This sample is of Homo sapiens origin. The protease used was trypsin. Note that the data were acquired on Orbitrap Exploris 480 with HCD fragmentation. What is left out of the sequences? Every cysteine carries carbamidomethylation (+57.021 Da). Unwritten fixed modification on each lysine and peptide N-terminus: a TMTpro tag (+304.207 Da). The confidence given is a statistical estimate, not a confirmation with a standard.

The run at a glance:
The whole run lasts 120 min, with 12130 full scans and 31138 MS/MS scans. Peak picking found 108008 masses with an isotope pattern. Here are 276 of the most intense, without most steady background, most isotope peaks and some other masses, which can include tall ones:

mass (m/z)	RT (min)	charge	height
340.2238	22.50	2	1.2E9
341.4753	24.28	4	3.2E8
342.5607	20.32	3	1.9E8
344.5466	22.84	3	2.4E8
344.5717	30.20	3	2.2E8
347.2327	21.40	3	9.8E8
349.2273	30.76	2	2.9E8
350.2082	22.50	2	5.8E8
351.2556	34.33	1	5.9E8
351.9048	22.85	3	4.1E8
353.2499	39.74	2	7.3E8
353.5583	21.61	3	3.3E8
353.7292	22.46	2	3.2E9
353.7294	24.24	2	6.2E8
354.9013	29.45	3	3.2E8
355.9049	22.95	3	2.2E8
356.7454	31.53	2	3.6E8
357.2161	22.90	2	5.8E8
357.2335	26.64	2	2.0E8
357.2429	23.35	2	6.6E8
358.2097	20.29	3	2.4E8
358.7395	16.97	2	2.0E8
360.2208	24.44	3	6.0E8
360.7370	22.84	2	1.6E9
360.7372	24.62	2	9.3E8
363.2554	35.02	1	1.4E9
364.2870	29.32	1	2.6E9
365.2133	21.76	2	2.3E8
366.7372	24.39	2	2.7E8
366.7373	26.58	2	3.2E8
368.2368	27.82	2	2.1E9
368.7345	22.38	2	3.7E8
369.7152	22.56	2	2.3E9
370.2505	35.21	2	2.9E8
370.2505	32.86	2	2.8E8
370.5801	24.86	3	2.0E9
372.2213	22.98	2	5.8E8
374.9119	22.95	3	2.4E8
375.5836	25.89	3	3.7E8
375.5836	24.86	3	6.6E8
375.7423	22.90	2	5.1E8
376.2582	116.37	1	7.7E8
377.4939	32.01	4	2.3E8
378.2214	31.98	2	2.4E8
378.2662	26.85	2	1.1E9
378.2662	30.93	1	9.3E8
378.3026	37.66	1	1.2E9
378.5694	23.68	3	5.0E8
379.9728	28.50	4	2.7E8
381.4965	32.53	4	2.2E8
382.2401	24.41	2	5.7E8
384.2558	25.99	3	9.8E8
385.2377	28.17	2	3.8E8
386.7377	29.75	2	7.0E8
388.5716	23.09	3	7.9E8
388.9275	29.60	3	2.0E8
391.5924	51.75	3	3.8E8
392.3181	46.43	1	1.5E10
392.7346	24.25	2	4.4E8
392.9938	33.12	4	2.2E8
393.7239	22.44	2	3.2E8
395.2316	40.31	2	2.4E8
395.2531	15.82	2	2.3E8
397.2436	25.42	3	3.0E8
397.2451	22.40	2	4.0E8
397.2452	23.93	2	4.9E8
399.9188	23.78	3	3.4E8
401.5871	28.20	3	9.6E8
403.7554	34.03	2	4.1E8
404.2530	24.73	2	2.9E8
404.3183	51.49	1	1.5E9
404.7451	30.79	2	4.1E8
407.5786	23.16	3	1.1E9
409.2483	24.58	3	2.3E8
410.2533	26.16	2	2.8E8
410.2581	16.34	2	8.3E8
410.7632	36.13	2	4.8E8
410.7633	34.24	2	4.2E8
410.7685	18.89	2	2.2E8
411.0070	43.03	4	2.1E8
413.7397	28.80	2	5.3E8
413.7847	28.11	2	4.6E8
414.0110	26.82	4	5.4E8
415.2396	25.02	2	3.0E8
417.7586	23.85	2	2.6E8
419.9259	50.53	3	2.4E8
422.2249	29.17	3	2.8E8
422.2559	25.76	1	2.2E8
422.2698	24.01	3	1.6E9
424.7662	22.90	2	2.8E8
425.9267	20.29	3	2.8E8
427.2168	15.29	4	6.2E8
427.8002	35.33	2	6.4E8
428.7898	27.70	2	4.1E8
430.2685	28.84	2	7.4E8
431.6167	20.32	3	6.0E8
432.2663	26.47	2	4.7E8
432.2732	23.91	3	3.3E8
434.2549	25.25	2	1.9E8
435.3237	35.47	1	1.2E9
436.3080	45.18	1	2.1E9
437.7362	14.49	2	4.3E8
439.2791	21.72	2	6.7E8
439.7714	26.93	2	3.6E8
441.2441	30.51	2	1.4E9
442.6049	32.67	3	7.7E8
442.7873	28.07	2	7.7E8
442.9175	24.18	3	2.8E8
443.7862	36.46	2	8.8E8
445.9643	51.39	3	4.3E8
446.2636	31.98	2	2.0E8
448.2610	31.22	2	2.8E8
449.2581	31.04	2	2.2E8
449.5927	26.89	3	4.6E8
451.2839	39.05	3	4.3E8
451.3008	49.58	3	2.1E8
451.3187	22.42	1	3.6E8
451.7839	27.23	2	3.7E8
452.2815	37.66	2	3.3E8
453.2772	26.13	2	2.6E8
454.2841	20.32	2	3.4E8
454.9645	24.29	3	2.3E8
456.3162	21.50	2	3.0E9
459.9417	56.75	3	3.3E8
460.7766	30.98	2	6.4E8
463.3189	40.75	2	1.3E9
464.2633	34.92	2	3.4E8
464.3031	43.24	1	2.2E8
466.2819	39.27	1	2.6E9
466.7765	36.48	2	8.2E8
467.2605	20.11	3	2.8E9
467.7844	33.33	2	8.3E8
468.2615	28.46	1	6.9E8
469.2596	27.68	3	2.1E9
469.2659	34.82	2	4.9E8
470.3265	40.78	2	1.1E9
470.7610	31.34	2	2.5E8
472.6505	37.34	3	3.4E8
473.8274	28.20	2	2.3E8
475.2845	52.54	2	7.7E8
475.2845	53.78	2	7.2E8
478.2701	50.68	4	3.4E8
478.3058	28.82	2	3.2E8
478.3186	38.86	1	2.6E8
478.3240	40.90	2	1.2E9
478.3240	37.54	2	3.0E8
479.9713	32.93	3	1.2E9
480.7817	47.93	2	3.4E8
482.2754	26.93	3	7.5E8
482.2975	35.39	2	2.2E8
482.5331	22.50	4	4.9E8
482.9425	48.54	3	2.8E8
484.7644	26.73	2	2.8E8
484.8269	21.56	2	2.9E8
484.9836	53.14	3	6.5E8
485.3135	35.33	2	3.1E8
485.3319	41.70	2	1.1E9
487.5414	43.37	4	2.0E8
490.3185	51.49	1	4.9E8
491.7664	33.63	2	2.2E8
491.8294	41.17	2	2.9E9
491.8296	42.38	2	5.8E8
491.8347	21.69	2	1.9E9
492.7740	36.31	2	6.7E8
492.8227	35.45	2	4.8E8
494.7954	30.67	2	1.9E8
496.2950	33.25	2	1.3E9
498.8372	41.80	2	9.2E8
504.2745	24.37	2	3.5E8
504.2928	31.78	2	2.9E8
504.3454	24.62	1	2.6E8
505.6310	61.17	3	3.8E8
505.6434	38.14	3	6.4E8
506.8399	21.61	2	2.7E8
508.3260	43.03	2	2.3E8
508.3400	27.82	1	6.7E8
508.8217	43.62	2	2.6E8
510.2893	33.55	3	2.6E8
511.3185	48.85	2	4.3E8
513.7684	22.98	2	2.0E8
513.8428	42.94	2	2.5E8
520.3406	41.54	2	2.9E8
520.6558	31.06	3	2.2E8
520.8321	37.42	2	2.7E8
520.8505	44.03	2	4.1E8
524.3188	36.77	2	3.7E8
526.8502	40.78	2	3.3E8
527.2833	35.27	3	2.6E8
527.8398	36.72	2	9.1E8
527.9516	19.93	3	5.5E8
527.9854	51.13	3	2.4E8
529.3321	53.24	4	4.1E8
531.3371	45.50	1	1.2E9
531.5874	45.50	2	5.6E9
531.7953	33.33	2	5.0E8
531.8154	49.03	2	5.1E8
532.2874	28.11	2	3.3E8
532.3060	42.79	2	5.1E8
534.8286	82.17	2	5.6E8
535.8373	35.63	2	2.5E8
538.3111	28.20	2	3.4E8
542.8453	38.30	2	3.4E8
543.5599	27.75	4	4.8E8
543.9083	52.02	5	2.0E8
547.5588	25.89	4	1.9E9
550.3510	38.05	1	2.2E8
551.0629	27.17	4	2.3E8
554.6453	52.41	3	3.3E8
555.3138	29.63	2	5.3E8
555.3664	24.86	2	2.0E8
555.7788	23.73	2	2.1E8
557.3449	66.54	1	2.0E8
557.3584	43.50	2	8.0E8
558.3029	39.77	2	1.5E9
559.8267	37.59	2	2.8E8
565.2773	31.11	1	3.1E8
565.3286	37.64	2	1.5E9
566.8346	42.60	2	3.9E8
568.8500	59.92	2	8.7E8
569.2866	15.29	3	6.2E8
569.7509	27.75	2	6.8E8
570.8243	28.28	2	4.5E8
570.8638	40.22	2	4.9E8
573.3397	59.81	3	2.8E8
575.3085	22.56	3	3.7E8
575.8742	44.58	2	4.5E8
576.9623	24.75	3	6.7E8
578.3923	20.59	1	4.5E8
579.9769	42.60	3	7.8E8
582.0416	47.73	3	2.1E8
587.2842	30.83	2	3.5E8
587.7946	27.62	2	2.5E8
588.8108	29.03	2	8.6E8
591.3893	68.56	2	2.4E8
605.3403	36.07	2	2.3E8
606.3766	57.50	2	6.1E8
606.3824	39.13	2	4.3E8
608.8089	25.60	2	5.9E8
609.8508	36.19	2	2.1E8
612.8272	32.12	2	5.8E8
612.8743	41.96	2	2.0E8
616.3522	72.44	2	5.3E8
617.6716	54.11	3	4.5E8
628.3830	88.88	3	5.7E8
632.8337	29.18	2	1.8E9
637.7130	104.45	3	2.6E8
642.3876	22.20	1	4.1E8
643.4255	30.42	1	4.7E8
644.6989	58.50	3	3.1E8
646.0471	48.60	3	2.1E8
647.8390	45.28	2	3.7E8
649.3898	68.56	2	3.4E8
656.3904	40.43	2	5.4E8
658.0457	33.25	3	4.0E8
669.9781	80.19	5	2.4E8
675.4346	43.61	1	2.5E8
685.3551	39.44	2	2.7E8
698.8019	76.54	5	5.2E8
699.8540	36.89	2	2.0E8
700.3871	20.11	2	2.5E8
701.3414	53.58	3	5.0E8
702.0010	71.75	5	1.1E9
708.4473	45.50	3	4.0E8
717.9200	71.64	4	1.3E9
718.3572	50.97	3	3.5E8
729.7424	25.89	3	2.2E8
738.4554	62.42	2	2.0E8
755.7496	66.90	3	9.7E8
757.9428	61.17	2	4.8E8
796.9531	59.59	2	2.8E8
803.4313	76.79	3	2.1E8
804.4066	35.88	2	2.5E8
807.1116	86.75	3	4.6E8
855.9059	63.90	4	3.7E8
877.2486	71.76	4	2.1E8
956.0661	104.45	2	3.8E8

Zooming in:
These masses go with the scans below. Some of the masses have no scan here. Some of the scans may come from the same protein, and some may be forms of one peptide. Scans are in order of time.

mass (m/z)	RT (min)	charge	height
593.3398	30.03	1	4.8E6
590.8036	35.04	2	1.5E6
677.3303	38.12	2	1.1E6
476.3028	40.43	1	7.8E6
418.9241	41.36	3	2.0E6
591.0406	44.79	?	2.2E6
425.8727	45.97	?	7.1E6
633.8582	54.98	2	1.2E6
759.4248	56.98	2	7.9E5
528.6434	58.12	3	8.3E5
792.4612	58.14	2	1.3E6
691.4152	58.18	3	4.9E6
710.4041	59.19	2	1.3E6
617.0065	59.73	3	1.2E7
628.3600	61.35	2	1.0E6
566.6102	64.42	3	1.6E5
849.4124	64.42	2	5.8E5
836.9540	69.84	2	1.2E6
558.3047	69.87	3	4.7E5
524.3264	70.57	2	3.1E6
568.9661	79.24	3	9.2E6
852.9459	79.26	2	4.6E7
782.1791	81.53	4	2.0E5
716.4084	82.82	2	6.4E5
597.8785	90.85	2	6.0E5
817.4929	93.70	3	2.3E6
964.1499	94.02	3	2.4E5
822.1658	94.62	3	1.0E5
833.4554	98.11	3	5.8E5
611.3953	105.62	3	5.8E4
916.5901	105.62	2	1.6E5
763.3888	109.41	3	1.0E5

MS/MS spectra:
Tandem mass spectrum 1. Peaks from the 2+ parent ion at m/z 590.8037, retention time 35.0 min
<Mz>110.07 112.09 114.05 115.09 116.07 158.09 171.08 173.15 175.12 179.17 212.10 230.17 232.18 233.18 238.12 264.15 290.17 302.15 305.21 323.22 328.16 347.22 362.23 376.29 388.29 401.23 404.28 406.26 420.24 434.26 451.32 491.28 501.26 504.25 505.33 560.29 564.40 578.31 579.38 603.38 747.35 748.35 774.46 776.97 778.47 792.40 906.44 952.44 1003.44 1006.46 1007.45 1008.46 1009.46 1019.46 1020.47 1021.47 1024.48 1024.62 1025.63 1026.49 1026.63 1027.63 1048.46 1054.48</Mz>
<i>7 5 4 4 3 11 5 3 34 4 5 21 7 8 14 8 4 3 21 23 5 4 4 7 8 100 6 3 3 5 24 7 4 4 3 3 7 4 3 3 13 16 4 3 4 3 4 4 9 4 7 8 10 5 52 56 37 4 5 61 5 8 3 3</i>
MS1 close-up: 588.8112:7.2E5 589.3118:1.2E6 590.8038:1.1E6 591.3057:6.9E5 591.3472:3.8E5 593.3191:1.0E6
Fragment ions: y1 (175.12), y6 (504.25), y8 (747.35), b1 (434.26), b2 (491.28), y1-NH3 (158.09), a1 (406.26), R-NH3 immonium (112.09), cleaved tag (305.21)
Best match: EGWGGGGTR
Probability: 0.90
Not ruled out: none found
From: Unconventional myosin-If (MYO1F, O00160)

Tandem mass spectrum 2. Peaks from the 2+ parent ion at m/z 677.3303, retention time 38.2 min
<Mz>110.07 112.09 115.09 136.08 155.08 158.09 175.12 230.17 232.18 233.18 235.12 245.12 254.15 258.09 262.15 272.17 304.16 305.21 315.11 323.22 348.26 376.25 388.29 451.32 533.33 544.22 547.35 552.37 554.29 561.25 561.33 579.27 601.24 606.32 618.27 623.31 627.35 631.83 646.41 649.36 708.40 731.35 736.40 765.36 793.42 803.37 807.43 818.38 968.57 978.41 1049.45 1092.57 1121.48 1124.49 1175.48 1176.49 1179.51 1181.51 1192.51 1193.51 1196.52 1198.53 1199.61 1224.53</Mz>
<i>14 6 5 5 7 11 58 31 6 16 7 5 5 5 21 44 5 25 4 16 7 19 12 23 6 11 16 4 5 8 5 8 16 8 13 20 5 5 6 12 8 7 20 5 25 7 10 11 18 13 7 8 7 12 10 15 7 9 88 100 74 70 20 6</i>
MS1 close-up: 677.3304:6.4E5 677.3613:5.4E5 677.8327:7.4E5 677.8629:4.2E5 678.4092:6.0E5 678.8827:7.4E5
Fragment ions: y1 (175.12), y2 (304.16), y4 (561.25), y5 (618.27), y6 (731.35), y7 (818.38), y8 (978.41), b1 (376.25), b3 (623.31), b4 (736.40), b5 (793.42), y1-NH3 (158.09), y4-NH3 (544.22), y5-NH3 (601.24), a1 (348.26), a4 (708.40), internal GPC (315.11), R-NH3 immonium (112.09), cleaved tag (305.21)
Best match: ACSLGPCER
Probability: 0.99
Not ruled out: none found
From: ADAMTS-like protein 4 (ADAMTSL4, Q6UY14)

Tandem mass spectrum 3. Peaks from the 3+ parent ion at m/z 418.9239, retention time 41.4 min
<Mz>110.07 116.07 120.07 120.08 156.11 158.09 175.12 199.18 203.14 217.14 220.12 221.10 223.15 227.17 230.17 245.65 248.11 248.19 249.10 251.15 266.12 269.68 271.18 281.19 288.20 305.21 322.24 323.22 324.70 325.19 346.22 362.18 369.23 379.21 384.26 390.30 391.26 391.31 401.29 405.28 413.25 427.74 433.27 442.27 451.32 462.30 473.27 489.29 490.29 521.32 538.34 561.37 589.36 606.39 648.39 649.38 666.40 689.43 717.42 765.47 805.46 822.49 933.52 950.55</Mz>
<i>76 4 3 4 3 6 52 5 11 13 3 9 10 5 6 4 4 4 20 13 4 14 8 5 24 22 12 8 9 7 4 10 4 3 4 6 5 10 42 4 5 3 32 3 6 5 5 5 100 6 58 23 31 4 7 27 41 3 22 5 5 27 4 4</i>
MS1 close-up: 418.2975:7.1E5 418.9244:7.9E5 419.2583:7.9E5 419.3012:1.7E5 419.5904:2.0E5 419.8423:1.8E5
Fragment ions: y1 (175.12), y2 (288.20), y3 (401.29), y4 (538.34), y4^2 (269.68), y5 (666.40), y6 (765.47), y7 (822.49), b1 (433.27), b2 (490.29), b3 (589.36), b4 (717.42), b5^2 (427.74), y1-NH3 (158.09), y2-NH3 (271.18), y3-NH3 (384.26), y4-NH3 (521.32), y5-NH3 (649.38), y5-NH3^2 (325.19), y7-NH3 (805.46), b2-NH3 (473.27), a1 (405.28), a2 (462.30), a3 (561.37), a4 (689.43), precursor-NH3^3 (413.25), internal LL-CO (199.18), internal HL-CO (223.15), internal LL (227.17), internal HL (251.15), internal QH (266.12), internal QHL (379.21), H immonium (110.07), cleaved tag (305.21)
Best match: QGVQHLLR
Probability: 0.99
Not ruled out: none found
From: Unconventional myosin-If (MYO1F, O00160)

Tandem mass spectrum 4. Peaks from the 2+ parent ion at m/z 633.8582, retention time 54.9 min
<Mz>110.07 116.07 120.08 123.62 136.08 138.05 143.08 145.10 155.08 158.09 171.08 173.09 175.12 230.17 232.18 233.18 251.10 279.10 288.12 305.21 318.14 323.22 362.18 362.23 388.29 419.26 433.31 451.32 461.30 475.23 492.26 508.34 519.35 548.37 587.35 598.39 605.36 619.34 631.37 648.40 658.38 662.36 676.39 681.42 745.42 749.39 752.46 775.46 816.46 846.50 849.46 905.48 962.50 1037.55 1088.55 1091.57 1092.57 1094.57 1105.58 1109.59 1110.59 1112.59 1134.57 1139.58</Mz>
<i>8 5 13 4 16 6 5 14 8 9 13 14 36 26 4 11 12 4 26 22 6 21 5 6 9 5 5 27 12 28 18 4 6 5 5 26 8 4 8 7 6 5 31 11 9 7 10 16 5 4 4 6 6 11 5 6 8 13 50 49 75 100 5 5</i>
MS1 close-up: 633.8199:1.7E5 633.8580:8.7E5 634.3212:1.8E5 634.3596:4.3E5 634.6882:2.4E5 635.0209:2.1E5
Fragment ions: y1 (175.12), y4 (492.26), y6 (662.36), y7 (749.39), y9 (905.48), b1 (362.23), b2 (419.26), b4 (605.36), b5 (676.39), b6 (775.46), y1-NH3 (158.09), y3-NH3 (362.18), y4-NH3 (475.23), b4-H2O (587.35), b5-H2O (658.38), a5 (648.40), internal P(+15.99)GF (318.14), F immonium (120.08), cleaved tag (305.21)
Best match: GGVSAVP(+15.99)GFR
Probability: 0.75
Not ruled out: other, 0.25
From: Collagen alpha-2(IV) chain (COL4A2, P08572), if the peptide is right

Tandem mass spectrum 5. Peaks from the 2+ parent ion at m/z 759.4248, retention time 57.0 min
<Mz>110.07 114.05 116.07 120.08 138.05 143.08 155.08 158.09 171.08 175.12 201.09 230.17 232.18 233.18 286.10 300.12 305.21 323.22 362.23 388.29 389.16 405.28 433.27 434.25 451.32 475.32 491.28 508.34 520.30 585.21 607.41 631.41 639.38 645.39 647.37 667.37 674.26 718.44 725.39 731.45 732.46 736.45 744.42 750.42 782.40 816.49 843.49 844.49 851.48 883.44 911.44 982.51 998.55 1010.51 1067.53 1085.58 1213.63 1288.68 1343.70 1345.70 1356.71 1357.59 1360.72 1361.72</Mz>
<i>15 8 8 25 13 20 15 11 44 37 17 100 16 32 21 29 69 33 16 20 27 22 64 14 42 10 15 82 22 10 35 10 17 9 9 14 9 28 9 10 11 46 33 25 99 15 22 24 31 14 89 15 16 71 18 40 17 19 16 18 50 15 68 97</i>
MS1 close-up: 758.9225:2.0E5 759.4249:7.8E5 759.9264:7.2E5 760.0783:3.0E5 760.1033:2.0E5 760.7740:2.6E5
Fragment ions: y1 (451.32), y2 (508.34), y3 (607.41), y4 (736.45), y5 (851.48), y6 (998.55), y7 (1085.58), b1 (433.27), b2 (520.30), b3 (667.37), b4 (782.40), b5 (911.44), b6 (1010.51), b7 (1067.53), y4-H2O (718.44), a1 (405.28), a3 (639.38), a5 (883.44), a6 (982.51), precursor-H2O^2 (750.42), F immonium (120.08), cleaved tag (305.21)
Best match: QSFN(+0.98)EVGK
Probability: 0.99
Not ruled out: none found
From: Ras-related protein R-Ras (RRAS, P10301)

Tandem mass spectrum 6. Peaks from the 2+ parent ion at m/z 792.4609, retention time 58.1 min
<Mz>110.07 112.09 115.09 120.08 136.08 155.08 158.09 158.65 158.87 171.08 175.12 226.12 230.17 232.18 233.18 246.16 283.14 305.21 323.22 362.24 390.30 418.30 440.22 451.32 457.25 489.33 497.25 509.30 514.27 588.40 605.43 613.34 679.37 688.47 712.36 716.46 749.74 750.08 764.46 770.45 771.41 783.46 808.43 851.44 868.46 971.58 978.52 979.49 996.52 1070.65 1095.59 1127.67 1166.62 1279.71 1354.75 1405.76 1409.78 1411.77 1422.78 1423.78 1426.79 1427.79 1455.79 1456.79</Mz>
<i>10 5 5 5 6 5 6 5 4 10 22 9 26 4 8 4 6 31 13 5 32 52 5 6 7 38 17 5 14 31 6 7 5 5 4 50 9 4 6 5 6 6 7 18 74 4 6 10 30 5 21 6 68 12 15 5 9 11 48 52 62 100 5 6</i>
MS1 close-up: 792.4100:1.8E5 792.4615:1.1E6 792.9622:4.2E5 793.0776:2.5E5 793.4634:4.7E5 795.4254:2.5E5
Fragment ions: y1 (175.12), y4 (457.25), y5 (514.27), y6 (613.34), y8 (771.41), y9 (868.46), y10 (996.52), y11 (1095.59), y12 (1166.62), b1 (418.30), b2 (489.33), b3 (588.40), b4 (716.46), b7 (971.58), b8 (1070.65), b9 (1127.67), y1-NH3 (158.09), y4-NH3 (440.22), y5-NH3 (497.25), y9-NH3 (851.44), y10-H2O (978.52), y10-NH3 (979.49), a1 (390.30), a4 (688.47), precursor-H2O^2 (783.46), internal PG (155.08), internal QP (226.12), internal QPG (283.14), R-NH3 immonium (112.09), cleaved tag (305.21)
Best match: IAVQPGTVGPQGR
Probability: 0.99
Not ruled out: none found
From: Collagen alpha-2(IV) chain (COL4A2, P08572)

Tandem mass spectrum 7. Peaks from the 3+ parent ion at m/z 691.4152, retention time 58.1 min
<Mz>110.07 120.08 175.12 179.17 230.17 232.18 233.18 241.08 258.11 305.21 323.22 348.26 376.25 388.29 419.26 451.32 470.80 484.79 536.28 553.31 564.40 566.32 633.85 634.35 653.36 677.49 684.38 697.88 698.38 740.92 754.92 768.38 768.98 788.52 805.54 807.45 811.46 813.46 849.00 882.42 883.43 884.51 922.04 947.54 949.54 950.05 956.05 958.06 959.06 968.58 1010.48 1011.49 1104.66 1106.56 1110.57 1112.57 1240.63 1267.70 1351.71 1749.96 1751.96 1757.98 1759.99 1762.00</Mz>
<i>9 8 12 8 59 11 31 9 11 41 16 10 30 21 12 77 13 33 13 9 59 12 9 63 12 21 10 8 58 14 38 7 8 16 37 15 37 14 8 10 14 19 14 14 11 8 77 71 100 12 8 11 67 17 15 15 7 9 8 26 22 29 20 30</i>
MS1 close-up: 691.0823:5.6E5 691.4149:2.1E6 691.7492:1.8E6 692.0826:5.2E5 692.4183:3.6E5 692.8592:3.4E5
Fragment ions: y1 (451.32), y2 (564.40), y3 (677.49), y4 (805.54), y7 (1104.66), y8^2 (768.98), y9^2 (849.00), b1 (376.25), b2 (536.28), b3 (968.58), b3^2 (484.79), b6 (1267.70), b6^2 (634.35), b7^2 (698.38), b8^2 (754.92), b9^2 (811.46), y4-NH3 (788.52), a1 (348.26), cleaved tag (305.21)
Best match: ACKPSDQILK
Probability: 0.99
Not ruled out: none found
From: Tumor necrosis factor receptor superfamily member 11B (TNFRSF11B, O00300)

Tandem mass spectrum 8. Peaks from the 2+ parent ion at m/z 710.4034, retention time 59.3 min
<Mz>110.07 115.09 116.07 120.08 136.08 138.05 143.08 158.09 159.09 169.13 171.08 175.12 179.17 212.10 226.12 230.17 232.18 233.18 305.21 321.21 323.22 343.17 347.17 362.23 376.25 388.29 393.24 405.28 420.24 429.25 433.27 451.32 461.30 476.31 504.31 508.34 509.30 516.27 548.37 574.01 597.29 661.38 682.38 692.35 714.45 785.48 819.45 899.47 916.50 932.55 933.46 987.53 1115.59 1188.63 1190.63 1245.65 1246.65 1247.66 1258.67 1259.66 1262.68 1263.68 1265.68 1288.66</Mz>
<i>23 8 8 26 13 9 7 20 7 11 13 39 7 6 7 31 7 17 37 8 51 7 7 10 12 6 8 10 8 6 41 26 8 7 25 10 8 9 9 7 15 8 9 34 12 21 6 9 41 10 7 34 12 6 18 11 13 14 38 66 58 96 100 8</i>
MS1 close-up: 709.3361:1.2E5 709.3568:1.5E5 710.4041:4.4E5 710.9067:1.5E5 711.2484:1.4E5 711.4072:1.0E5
Fragment ions: y1 (175.12), y8 (819.45), y9 (916.50), y10 (987.53), b1 (433.27), b2 (504.31), b4 (714.45), b5 (785.48), b6 (932.55), y1-NH3 (158.09), y4-NH3 (343.17), y9-NH3 (899.47), a1 (405.28), a2 (476.31), internal AFQ (347.17), internal PLAF (429.25), F immonium (120.08), cleaved tag (305.21)
Best match: QAPLAFQAGGR
Probability: 0.99
Not ruled out: none found
From: Chondroitin sulfate proteoglycan 4 (CSPG4, Q6UVK1)

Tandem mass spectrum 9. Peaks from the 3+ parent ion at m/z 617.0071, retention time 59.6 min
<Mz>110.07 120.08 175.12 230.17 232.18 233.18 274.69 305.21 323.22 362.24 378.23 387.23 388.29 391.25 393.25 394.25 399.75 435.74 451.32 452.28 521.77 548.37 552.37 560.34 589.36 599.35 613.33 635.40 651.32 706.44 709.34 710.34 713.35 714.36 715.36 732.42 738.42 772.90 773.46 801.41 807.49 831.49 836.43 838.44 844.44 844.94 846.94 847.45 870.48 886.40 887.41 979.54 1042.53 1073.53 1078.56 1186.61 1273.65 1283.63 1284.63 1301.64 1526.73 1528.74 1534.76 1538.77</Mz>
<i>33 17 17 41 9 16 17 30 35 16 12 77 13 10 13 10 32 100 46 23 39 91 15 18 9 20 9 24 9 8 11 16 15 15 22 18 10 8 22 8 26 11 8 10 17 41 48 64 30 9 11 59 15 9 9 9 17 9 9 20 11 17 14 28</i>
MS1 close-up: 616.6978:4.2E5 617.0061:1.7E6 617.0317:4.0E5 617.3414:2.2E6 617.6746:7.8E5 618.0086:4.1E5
Fragment ions: y1 (451.32), y2 (548.37), y2^2 (274.69), y3 (635.40), y4 (706.44), y5 (807.49), y7 (979.54), b1 (452.28), b2 (599.35), b3^2 (378.23), b4 (870.48), b4^2 (435.74), b6 (1042.53), b6^2 (521.77), b9 (1301.64), b9^2 (651.32), b3-NH3 (738.42), b9-H2O (1283.63), a9 (1273.65), F immonium (120.08), cleaved tag (305.21), b9-H2O+i (1284.63)
Best match: FFRN(+0.98)GDTASPK
Probability: 0.99
Not ruled out: none found
From: Protein disulfide-isomerase (P4HB, P07237)

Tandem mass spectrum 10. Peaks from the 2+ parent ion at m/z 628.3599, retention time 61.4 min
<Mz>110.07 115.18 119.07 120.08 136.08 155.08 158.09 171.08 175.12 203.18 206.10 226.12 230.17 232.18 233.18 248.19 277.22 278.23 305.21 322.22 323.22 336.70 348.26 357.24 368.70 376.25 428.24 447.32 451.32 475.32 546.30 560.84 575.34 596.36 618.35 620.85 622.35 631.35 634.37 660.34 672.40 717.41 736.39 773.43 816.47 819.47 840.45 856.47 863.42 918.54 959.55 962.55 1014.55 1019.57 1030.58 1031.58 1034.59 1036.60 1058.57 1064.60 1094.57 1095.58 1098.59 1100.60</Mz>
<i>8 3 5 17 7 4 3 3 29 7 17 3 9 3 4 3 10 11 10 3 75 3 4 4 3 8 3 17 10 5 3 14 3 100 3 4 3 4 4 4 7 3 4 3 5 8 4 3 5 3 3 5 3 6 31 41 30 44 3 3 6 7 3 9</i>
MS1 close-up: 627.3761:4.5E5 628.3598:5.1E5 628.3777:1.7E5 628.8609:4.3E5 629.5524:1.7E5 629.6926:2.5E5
Fragment ions: y1 (175.12), y5 (634.37), b1 (376.25), b2 (475.32), b3 (622.35), b4 (736.39), y1-NH3 (158.09), y6-CH4SO (717.41), y7-CH4SO (816.47), b4-CH4SO (672.40), b5-CH4SO (819.47), b6-CH4SO (918.54), a1 (348.26), a2 (447.32), precursor-CH4SO^2 (596.36), F immonium (120.08), cleaved tag (305.21)
Best match: AVM(+15.99)NFVVR
Probability: 0.90
Not ruled out: none found
From: Multifunctional procollagen lysine hydroxylase and glycosyltransferase LH3 (PLOD3, O60568)

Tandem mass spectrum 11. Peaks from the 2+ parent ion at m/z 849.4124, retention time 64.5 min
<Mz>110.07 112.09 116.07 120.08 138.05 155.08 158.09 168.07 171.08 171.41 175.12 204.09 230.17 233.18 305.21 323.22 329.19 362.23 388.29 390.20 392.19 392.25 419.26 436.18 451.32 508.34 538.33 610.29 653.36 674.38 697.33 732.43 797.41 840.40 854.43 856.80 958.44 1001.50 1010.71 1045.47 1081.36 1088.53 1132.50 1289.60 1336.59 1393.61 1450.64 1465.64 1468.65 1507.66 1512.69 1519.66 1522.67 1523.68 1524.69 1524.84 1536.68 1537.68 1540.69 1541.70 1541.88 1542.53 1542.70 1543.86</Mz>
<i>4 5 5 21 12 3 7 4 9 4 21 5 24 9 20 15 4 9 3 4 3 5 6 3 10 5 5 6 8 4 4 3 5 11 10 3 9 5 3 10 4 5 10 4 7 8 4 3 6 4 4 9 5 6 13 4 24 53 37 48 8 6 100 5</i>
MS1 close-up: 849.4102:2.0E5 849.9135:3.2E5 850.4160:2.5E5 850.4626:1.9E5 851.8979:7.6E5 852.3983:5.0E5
Fragment ions: y1 (175.12), y6 (610.29), y7 (697.33), y10 (958.44), y11 (1045.47), y12 (1132.50), y14 (1336.59), b1 (362.23), b2 (419.26), b4 (653.36), b6 (797.41), b7 (854.43), b8 (1001.50), b9 (1088.53), b12 (1289.60), y1-NH3 (158.09), y3-NH3 (392.19), a3 (538.33), precursor-H2O^2 (840.40), R-NH3 immonium (112.09), F immonium (120.08), cleaved tag (305.21)
Best match: GGFSSGGFSGGSFSR
Probability: 0.99
Not ruled out: none found
From: Keratin, type I cytoskeletal 10 (KRT10, P13645) (or a close relative), a common contaminant

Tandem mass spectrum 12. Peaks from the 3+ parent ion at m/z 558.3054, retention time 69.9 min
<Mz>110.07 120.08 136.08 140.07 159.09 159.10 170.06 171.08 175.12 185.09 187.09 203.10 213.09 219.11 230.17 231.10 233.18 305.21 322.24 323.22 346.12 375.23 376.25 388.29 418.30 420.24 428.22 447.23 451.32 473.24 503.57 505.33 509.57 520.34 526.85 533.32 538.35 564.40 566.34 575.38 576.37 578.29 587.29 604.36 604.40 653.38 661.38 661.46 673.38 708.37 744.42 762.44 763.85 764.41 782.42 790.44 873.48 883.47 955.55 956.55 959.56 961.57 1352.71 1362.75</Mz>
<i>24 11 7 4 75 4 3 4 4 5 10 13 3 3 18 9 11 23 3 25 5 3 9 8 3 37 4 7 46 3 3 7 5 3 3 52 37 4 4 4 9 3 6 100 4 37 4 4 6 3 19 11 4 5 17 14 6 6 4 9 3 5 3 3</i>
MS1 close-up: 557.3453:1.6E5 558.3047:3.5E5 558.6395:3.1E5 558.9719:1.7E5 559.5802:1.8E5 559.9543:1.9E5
Fragment ions: y1 (451.32), y2 (538.35), y3 (653.38), y4 (782.42), y5 (883.47), b1 (420.24), b2 (533.32), b3 (604.36), b4 (790.44), y2-H2O (520.34), y4-H2O (764.41), b5-H2O (873.48), a2 (505.33), a3 (576.37), internal TE-CO (203.10), internal TE-H2O (213.09), internal TE (231.10), internal TED (346.12), W immonium (159.09), cleaved tag (305.21)
Best match: DIAWTEDSK
Probability: 0.99
Not ruled out: none found
From: WD repeat-containing protein 1 (WDR1, O75083)

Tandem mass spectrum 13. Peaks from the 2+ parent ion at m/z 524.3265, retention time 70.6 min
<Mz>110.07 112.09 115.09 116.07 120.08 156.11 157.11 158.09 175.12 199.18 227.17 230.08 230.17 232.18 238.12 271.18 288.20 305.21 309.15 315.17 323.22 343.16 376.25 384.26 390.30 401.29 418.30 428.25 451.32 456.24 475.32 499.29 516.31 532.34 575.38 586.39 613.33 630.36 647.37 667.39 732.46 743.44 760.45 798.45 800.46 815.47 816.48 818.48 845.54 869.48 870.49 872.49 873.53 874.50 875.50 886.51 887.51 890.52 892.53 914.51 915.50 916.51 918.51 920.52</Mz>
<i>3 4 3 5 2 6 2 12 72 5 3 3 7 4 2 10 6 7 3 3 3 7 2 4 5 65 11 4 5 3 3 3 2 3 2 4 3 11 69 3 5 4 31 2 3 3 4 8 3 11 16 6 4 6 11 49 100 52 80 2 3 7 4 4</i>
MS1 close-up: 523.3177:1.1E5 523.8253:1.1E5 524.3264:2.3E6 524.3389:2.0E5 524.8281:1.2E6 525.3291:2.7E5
Fragment ions: y1 (175.12), y2 (288.20), y3 (401.29), y4 (516.31), y6 (630.36), b1 (418.30), b2 (475.32), b3 (532.34), b4 (647.37), b5 (760.45), b6 (873.53), y1-H2O (157.11), y1-NH3 (158.09), y2-NH3 (271.18), y3-NH3 (384.26), y4-NH3 (499.29), y6-NH3 (613.33), a1 (390.30), a5 (732.46), a6 (845.54), internal GGD (230.08), internal GGDL (343.16), R-NH3 immonium (112.09), cleaved tag (305.21)
Best match: LGGDLLR
Probability: 0.99
Not ruled out: none found
From: Integrin beta-2 (ITGB2, P05107)

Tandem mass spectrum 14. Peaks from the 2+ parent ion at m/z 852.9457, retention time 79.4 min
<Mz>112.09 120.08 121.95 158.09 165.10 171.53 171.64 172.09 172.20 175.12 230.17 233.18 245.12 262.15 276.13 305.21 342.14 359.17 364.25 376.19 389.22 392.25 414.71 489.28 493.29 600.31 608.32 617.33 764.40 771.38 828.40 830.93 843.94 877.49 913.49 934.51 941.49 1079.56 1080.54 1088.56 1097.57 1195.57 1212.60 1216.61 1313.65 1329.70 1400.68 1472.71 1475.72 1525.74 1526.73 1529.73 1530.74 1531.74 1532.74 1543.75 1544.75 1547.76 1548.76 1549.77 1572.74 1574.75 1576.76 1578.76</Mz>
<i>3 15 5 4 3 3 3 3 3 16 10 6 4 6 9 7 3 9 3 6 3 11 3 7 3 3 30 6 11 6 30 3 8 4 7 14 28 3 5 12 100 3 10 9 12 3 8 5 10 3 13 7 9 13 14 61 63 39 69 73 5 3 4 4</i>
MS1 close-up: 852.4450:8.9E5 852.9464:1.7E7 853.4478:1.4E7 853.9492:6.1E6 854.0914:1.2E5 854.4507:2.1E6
Fragment ions: y1 (175.12), y2 (262.15), y3 (376.19), y4 (489.28), y5 (617.33), y6 (764.40), y7 (877.49), y8 (934.51), y9 (1097.57), y10 (1212.60), y11 (1313.65), b1 (392.25), b2 (493.29), b3 (608.32), b4 (771.38), b5 (828.40), b6 (941.49), b7 (1088.56), b8 (1216.61), b9 (1329.70), y1-NH3 (158.09), y2-NH3 (245.12), y3-NH3 (359.17), y5-NH3 (600.31), y9-H2O (1079.56), y9-NH3 (1080.54), y10-NH3 (1195.57), a1 (364.25), a6 (913.49), precursor-H2O^2 (843.94), internal FQ (276.13), internal IFQ (389.22), R-NH3 immonium (112.09), F immonium (120.08), cleaved tag (305.21)
Best match: STDYGIFQINSR
Probability: 0.99
Not ruled out: none found
From: Lysozyme C (LYZ, P61626)

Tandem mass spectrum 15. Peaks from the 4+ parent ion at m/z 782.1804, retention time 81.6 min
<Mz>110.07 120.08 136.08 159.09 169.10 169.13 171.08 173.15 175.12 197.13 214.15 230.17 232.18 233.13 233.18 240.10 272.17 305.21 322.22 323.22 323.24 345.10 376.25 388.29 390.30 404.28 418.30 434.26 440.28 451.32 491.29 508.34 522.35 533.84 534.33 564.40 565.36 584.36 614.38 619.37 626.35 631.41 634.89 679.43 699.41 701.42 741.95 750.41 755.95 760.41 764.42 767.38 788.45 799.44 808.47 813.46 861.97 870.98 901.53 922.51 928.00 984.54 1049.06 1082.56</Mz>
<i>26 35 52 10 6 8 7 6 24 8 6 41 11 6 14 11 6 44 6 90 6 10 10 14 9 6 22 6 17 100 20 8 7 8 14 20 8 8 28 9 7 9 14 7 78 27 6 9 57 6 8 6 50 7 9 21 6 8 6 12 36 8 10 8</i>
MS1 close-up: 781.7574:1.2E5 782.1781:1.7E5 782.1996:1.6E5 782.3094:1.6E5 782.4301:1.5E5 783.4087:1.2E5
Fragment ions: y1 (451.32), y2 (614.38), y3 (701.42), y4 (788.45), y5 (901.53), b4^2 (533.84), b5^2 (584.36), b6^2 (634.89), b7^2 (699.41), b8^2 (755.95), b9^2 (813.46), b10^2 (870.98), b11^2 (928.00), b12^2 (984.54), b13^2 (1049.06), b10-H2O^2 (861.97), internal DN(+0.98)N (345.10), Y immonium (136.08), cleaved tag (305.21)
Best match: SKELTTEIDN(+0.98)NIEQISSYK
Probability: 0.80
Not ruled out: SKELTTEIDNN(+0.98)IEQISSYK, 0.20
The peaks do not settle the modification site.
From: Keratin, type I cytoskeletal 10 (KRT10, P13645) (or a close relative), a common contaminant

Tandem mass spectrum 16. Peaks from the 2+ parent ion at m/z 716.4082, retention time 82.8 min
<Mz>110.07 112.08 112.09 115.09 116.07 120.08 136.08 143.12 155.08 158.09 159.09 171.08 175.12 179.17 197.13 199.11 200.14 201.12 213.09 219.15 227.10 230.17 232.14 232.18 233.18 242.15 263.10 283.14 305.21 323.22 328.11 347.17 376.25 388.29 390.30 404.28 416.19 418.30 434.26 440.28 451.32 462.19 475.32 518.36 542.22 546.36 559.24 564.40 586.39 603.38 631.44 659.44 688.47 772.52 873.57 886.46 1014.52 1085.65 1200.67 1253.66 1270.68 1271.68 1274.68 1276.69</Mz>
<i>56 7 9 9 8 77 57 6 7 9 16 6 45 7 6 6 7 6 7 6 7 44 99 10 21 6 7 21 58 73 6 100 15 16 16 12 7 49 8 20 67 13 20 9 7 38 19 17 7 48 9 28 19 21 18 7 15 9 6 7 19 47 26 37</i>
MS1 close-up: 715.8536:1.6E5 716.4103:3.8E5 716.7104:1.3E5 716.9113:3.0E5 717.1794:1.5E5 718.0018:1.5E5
Fragment ions: y1 (175.12), y2 (232.14), y3 (347.17), y4 (462.19), y5 (559.24), y8 (886.46), y10 (1014.52), b1 (418.30), b2 (475.32), b3 (546.36), b4 (659.44), b5 (772.52), b6 (873.57), b8 (1085.65), b9 (1200.67), y1-NH3 (158.09), y5-NH3 (542.22), a1 (390.30), a3 (518.36), a4 (631.44), internal GAI (242.15), internal PN(+0.98)D (328.11), R-NH3 immonium (112.09), cleaved tag (305.21)
Best match: LGAILTPN(+0.98)DGR
Probability: 0.99
Not ruled out: none found
From: Integrin beta-2 (ITGB2, P05107)

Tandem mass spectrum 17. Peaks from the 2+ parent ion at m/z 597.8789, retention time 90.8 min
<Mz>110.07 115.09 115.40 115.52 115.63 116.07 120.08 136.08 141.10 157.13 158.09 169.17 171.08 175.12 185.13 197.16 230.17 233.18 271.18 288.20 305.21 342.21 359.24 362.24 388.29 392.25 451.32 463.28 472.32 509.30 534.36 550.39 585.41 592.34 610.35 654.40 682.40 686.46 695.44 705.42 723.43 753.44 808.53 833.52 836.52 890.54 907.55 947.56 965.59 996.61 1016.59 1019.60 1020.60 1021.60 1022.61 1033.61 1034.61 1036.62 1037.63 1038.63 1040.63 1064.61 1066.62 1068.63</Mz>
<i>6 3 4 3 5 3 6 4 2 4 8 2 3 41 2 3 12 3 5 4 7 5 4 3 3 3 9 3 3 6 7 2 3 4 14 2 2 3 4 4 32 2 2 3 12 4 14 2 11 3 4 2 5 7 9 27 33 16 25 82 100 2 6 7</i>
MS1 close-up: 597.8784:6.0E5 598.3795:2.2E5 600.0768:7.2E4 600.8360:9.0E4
Fragment ions: y1 (175.12), y2 (288.20), y3 (359.24), y4 (472.32), y5 (585.41), y6 (686.46), y7 (833.52), b1 (362.24), b2 (509.30), b3 (610.35), b4 (723.43), b5 (836.52), b6 (907.55), y1-NH3 (158.09), y2-NH3 (271.18), y3-NH3 (342.21), b3-H2O (592.34), b4-H2O (705.42), a4 (695.44), a5 (808.53), F immonium (120.08), cleaved tag (305.21)
Best match: GFTLIALR
Probability: 0.99
Not ruled out: none found
From: Spondin-1 (SPON1, Q9HCB6)

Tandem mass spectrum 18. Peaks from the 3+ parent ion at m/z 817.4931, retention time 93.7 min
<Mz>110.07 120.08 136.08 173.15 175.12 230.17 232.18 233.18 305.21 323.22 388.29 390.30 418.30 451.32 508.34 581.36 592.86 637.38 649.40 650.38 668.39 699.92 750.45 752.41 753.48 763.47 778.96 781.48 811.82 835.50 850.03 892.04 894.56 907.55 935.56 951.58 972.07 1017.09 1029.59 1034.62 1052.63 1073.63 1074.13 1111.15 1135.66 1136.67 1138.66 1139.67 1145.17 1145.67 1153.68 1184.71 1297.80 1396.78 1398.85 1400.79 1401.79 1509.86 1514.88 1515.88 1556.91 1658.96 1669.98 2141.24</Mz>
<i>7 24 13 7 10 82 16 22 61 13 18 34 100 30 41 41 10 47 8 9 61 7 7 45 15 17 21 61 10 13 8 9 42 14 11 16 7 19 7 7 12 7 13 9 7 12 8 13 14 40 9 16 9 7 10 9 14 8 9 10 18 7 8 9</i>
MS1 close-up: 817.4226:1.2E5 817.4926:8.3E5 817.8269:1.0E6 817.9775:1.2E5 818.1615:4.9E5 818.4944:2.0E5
Fragment ions: y1 (451.32), y2 (508.34), y3 (637.38), y4 (752.41), y5 (1184.71), y5^2 (592.86), y6 (1297.80), y6^2 (649.40), y7 (1398.85), y7^2 (699.92), y8^2 (750.45), y9 (1556.91), y9^2 (778.96), y10 (1669.98), y10^2 (835.50), y11^2 (892.04), y12^2 (935.56), y13^2 (1017.09), b1 (418.30), b2 (581.36), b3 (668.39), b4 (781.48), b5 (894.56), b6 (951.58), b7 (1052.63), b8 (1153.68), b10^2 (850.03), b11^2 (907.55), b12^2 (972.07), b3-H2O (650.38), b4-H2O (763.47), b7-H2O (1034.62), b8-H2O (1135.66), a1 (390.30), a4 (753.48), precursor-NH3^3 (811.82), Y immonium (136.08), cleaved tag (305.21)
Best match: LYSILGTTLKDEGK
Probability: 0.99
Not ruled out: none found
From: WD repeat-containing protein 1 (WDR1, O75083)

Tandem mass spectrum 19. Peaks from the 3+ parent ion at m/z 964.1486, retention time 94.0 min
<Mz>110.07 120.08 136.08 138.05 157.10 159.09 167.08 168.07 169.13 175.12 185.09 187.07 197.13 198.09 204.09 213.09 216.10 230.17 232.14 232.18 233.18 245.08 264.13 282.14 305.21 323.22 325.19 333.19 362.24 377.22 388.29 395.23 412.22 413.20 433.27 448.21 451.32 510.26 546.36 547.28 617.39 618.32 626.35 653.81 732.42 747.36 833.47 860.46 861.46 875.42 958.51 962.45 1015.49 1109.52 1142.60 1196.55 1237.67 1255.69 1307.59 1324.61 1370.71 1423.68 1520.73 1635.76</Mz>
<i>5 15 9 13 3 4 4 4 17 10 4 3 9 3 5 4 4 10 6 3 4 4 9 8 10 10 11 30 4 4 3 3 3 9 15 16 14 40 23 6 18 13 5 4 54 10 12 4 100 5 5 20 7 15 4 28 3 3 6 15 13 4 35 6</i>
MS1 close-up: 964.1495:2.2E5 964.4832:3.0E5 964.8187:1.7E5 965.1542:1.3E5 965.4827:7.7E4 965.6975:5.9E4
Fragment ions: y1 (175.12), y2 (232.14), y3 (333.19), y4 (448.21), y5 (547.28), y6 (618.32), y7 (747.36), y8 (875.42), y9 (962.45), y10 (1109.52), y11 (1196.55), y12 (1324.61), y13 (1423.68), y14 (1520.73), y15 (1635.76), y19^2 (1015.49), b1 (362.24), b2 (433.27), b3 (546.36), b4 (617.39), b5 (732.42), b6 (861.46), b7 (958.51), b9 (1142.60), b10 (1255.69), b11 (1370.71), y4-NH3^2 (216.10), y12-NH3 (1307.59), y12-H2O^2 (653.81), b10-H2O (1237.67), a6 (833.47), internal PS-CO (157.10), internal PS-H2O (167.08), internal PV-CO (169.13), internal PS (185.09), internal AD (187.07), internal PV (197.13), internal DP (213.09), internal DE (245.08), internal PPS-H2O (264.13), internal PPS (282.14), internal PVQ (325.19), internal PPSL (395.23), internal PVQS (412.22), internal PSLD (413.20), internal PPSLD (510.26), F immonium (120.08), cleaved tag (305.21)
Best match: GALADEPPSLDPVQSFSQEAVDTGR
Probability: 0.99
Not ruled out: none found
From: Chondroitin sulfate proteoglycan 4 (CSPG4, Q6UVK1)

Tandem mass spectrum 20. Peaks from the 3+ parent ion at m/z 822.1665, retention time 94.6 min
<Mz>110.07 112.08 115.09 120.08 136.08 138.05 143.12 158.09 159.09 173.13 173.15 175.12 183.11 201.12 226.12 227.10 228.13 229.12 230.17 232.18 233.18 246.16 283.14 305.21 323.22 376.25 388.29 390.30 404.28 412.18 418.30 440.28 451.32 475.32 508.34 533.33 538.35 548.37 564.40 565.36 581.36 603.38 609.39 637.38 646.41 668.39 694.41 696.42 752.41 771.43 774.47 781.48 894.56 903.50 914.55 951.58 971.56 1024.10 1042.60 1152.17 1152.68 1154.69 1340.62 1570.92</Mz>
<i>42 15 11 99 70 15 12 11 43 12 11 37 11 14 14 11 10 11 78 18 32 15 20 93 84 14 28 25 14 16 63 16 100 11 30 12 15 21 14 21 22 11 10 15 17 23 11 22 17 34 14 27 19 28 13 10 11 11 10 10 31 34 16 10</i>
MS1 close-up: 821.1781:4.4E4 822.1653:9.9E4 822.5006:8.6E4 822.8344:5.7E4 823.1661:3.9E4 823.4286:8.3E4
Fragment ions: no ion series assigned
Best match: unidentified

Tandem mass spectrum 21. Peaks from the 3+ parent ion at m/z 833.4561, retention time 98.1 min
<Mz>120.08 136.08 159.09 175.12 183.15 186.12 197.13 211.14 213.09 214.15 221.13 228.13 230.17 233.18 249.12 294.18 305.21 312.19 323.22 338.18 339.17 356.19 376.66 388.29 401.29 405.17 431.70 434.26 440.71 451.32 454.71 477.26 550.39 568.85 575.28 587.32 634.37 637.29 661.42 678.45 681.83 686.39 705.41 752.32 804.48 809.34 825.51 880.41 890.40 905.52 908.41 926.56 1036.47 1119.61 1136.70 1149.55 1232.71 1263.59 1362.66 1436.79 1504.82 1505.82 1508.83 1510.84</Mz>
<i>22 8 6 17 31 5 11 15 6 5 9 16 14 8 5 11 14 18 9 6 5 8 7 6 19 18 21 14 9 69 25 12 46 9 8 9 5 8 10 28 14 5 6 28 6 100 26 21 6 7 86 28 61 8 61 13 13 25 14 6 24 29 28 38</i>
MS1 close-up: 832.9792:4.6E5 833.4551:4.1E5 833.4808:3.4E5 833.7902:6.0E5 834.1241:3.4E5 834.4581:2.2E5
Fragment ions: y1 (451.32), y2 (550.39), y3 (678.45), y4 (825.51), y5 (926.56), y7 (1136.70), y7^2 (568.85), b2 (477.26), b3 (637.29), b4 (752.32), b5 (809.34), b6 (908.41), b7 (1036.47), b8 (1149.55), b9 (1263.59), b10 (1362.66), y3-NH3 (661.42), b6-H2O (890.40), a6 (880.41), internal PI-CO (183.15), internal VP (197.13), internal PI (211.14), internal TF-CO (221.13), internal VQ (228.13), internal TF (249.12), internal PIT-H2O (294.18), internal PIT (312.19), internal QIN (356.19), internal PITFQ (587.32), internal PITFQV (686.39), F immonium (120.08), cleaved tag (305.21)
Best match: GDCDGVQINVPITFQVK
Probability: 0.99
Not ruled out: none found
From: Integrin beta-2 (ITGB2, P05107)

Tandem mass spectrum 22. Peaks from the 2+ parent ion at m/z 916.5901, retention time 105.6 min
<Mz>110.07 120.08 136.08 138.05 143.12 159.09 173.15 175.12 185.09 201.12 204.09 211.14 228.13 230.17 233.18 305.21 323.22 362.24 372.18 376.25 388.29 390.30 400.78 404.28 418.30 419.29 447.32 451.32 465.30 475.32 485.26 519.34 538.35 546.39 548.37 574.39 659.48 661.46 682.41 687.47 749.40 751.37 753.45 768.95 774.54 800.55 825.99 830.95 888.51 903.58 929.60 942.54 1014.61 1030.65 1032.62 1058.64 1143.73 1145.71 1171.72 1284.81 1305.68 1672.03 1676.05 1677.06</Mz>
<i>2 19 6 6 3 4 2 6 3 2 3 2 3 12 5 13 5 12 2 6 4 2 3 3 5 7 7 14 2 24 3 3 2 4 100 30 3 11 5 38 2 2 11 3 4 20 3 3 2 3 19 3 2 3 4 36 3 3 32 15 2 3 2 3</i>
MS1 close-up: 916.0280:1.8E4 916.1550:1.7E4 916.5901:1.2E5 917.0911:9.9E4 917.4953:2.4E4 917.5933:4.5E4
Fragment ions: y1 (451.32), y2 (548.37), y3 (661.46), y4 (774.54), y5 (903.58), y6 (1032.62), y7 (1145.71), b1 (362.24), b2 (475.32), b3 (574.39), b4 (687.47), b5 (800.55), b6 (929.60), b7 (1058.64), b8 (1171.72), b9 (1284.81), y6-H2O (1014.61), a2 (447.32), a3 (546.39), a4 (659.48), a7 (1030.65), a8 (1143.73), internal LP (211.14), internal LEE (372.18), internal LLEE (485.26), cleaved tag (305.21)
Best match: GIVLLEELLPK
Probability: 0.99
Not ruled out: none found
From: Mitochondrial fission 1 protein (FIS1, Q9Y3D6)

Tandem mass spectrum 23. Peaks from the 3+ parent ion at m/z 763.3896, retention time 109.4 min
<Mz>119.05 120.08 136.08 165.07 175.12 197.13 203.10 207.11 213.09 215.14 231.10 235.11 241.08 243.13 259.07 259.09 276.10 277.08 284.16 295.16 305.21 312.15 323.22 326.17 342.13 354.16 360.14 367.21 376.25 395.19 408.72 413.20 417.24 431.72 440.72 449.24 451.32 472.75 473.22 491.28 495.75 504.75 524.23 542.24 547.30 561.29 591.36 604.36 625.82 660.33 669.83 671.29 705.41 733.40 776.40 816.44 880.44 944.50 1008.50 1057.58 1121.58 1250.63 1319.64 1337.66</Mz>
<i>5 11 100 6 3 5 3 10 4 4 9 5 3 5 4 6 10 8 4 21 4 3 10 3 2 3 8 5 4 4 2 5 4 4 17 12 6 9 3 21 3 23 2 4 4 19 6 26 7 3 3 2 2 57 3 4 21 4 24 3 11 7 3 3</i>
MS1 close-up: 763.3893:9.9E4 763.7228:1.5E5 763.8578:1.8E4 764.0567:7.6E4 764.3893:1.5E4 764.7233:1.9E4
Fragment ions: y2 (295.16), b1 (376.25), b2 (491.28), b3 (604.36), b4 (733.40), b5 (880.44), b6 (1008.50), b7 (1121.58), b8 (1250.63), b9 (1337.66), b5-CH4SO (816.44), b6-CH4SO (944.50), b7-CH4SO (1057.58), b9-H2O (1319.64), a4 (705.41), internal LT-H2O (197.13), internal TE-CO (203.10), internal AY-CO (207.11), internal TE-H2O (213.09), internal LT (215.14), internal TE (231.10), internal AY (235.11), internal EE-H2O (241.08), internal LE (243.13), internal EM(+15.99)-H2O (259.07), internal EE (259.09), internal M(+15.99)Q (276.10), internal EM(+15.99) (277.08), internal TEE-H2O (342.13), internal TEE (360.14), internal LTEE (473.22), Y immonium (136.08), cleaved tag (305.21)
Best match: ADLEM(+15.99)QIESLTEELAYL
Probability: 0.99
Not ruled out: none found
From: Keratin, type I cytoskeletal 10 (KRT10, P13645) (or a close relative), a common contaminant

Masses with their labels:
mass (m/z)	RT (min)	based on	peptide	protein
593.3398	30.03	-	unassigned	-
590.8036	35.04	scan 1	EGWGGGGTR	MYO1F
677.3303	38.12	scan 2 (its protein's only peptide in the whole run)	ACSLGPCER	ADAMTSL4 (rests on one peptide)
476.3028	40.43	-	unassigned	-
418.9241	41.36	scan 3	QGVQHLLR	MYO1F
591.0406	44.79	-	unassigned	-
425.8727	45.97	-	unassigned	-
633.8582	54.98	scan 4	GGVSAVP(+15.99)GFR (uncertain)	COL4A2, if the peptide is right
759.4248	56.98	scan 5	QSFN(+0.98)EVGK	RRAS
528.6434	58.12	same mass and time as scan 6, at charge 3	IAVQPGTVGPQGR	COL4A2
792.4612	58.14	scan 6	IAVQPGTVGPQGR	COL4A2
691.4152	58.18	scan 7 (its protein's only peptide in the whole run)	ACKPSDQILK	TNFRSF11B (rests on one peptide)
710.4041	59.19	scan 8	QAPLAFQAGGR	CSPG4
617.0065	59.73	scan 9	FFRN(+0.98)GDTASPK	P4HB
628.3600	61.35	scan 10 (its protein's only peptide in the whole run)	AVM(+15.99)NFVVR	PLOD3 (rests on one peptide)
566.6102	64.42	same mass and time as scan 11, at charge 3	GGFSSGGFSGGSFSR	KRT10 (or a close relative), a contaminant
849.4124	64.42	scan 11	GGFSSGGFSGGSFSR	KRT10 (or a close relative), a contaminant
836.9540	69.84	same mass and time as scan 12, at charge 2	DIAWTEDSK	WDR1
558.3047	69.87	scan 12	DIAWTEDSK	WDR1
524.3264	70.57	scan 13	LGGDLLR	ITGB2
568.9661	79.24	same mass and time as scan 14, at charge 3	STDYGIFQINSR	LYZ
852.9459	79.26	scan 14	STDYGIFQINSR	LYZ
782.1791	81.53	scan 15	SKELTTEIDN(+0.98)NIEQISSYK (site uncertain)	KRT10 (or a close relative), a contaminant
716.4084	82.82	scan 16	LGAILTPN(+0.98)DGR	ITGB2
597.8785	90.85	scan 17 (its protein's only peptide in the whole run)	GFTLIALR	SPON1 (rests on one peptide)
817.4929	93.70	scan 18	LYSILGTTLKDEGK	WDR1
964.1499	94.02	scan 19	GALADEPPSLDPVQSFSQEAVDTGR	CSPG4
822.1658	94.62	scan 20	unassigned	-
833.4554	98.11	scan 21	GDCDGVQINVPITFQVK	ITGB2
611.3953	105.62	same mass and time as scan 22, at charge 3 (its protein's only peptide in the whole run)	GIVLLEELLPK	FIS1 (rests on one peptide)
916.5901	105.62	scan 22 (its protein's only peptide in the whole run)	GIVLLEELLPK	FIS1 (rests on one peptide)
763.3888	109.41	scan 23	ADLEM(+15.99)QIESLTEELAYL	KRT10 (or a close relative), a contaminant

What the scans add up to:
- Scans 1 and 3: 2 peptides of Unconventional myosin-If (MYO1F, O00160). These scans cover residues 651-658 and 882-890 of its 1098 residues.
- Scans 8 and 19: 2 peptides of Chondroitin sulfate proteoglycan 4 (CSPG4, Q6UVK1). These scans cover residues 236-246 and 1293-1317 of its 2322 residues.
- Scans 11, 15 and 23: 3 peptides of Keratin, type I cytoskeletal 10 (KRT10, P13645), a common contaminant. These scans cover residues 45-59, 267-283 and 344-362 of its 584 residues.
- Scans 12 and 18: 2 peptides of WD repeat-containing protein 1 (WDR1, O75083). These scans cover residues 107-115 and 471-484 of its 606 residues.
- Scans 13, 16 and 21: 3 peptides of Integrin beta-2 (ITGB2, P05107). These scans cover residues 149-155, 275-285 and 398-414 of its 769 residues.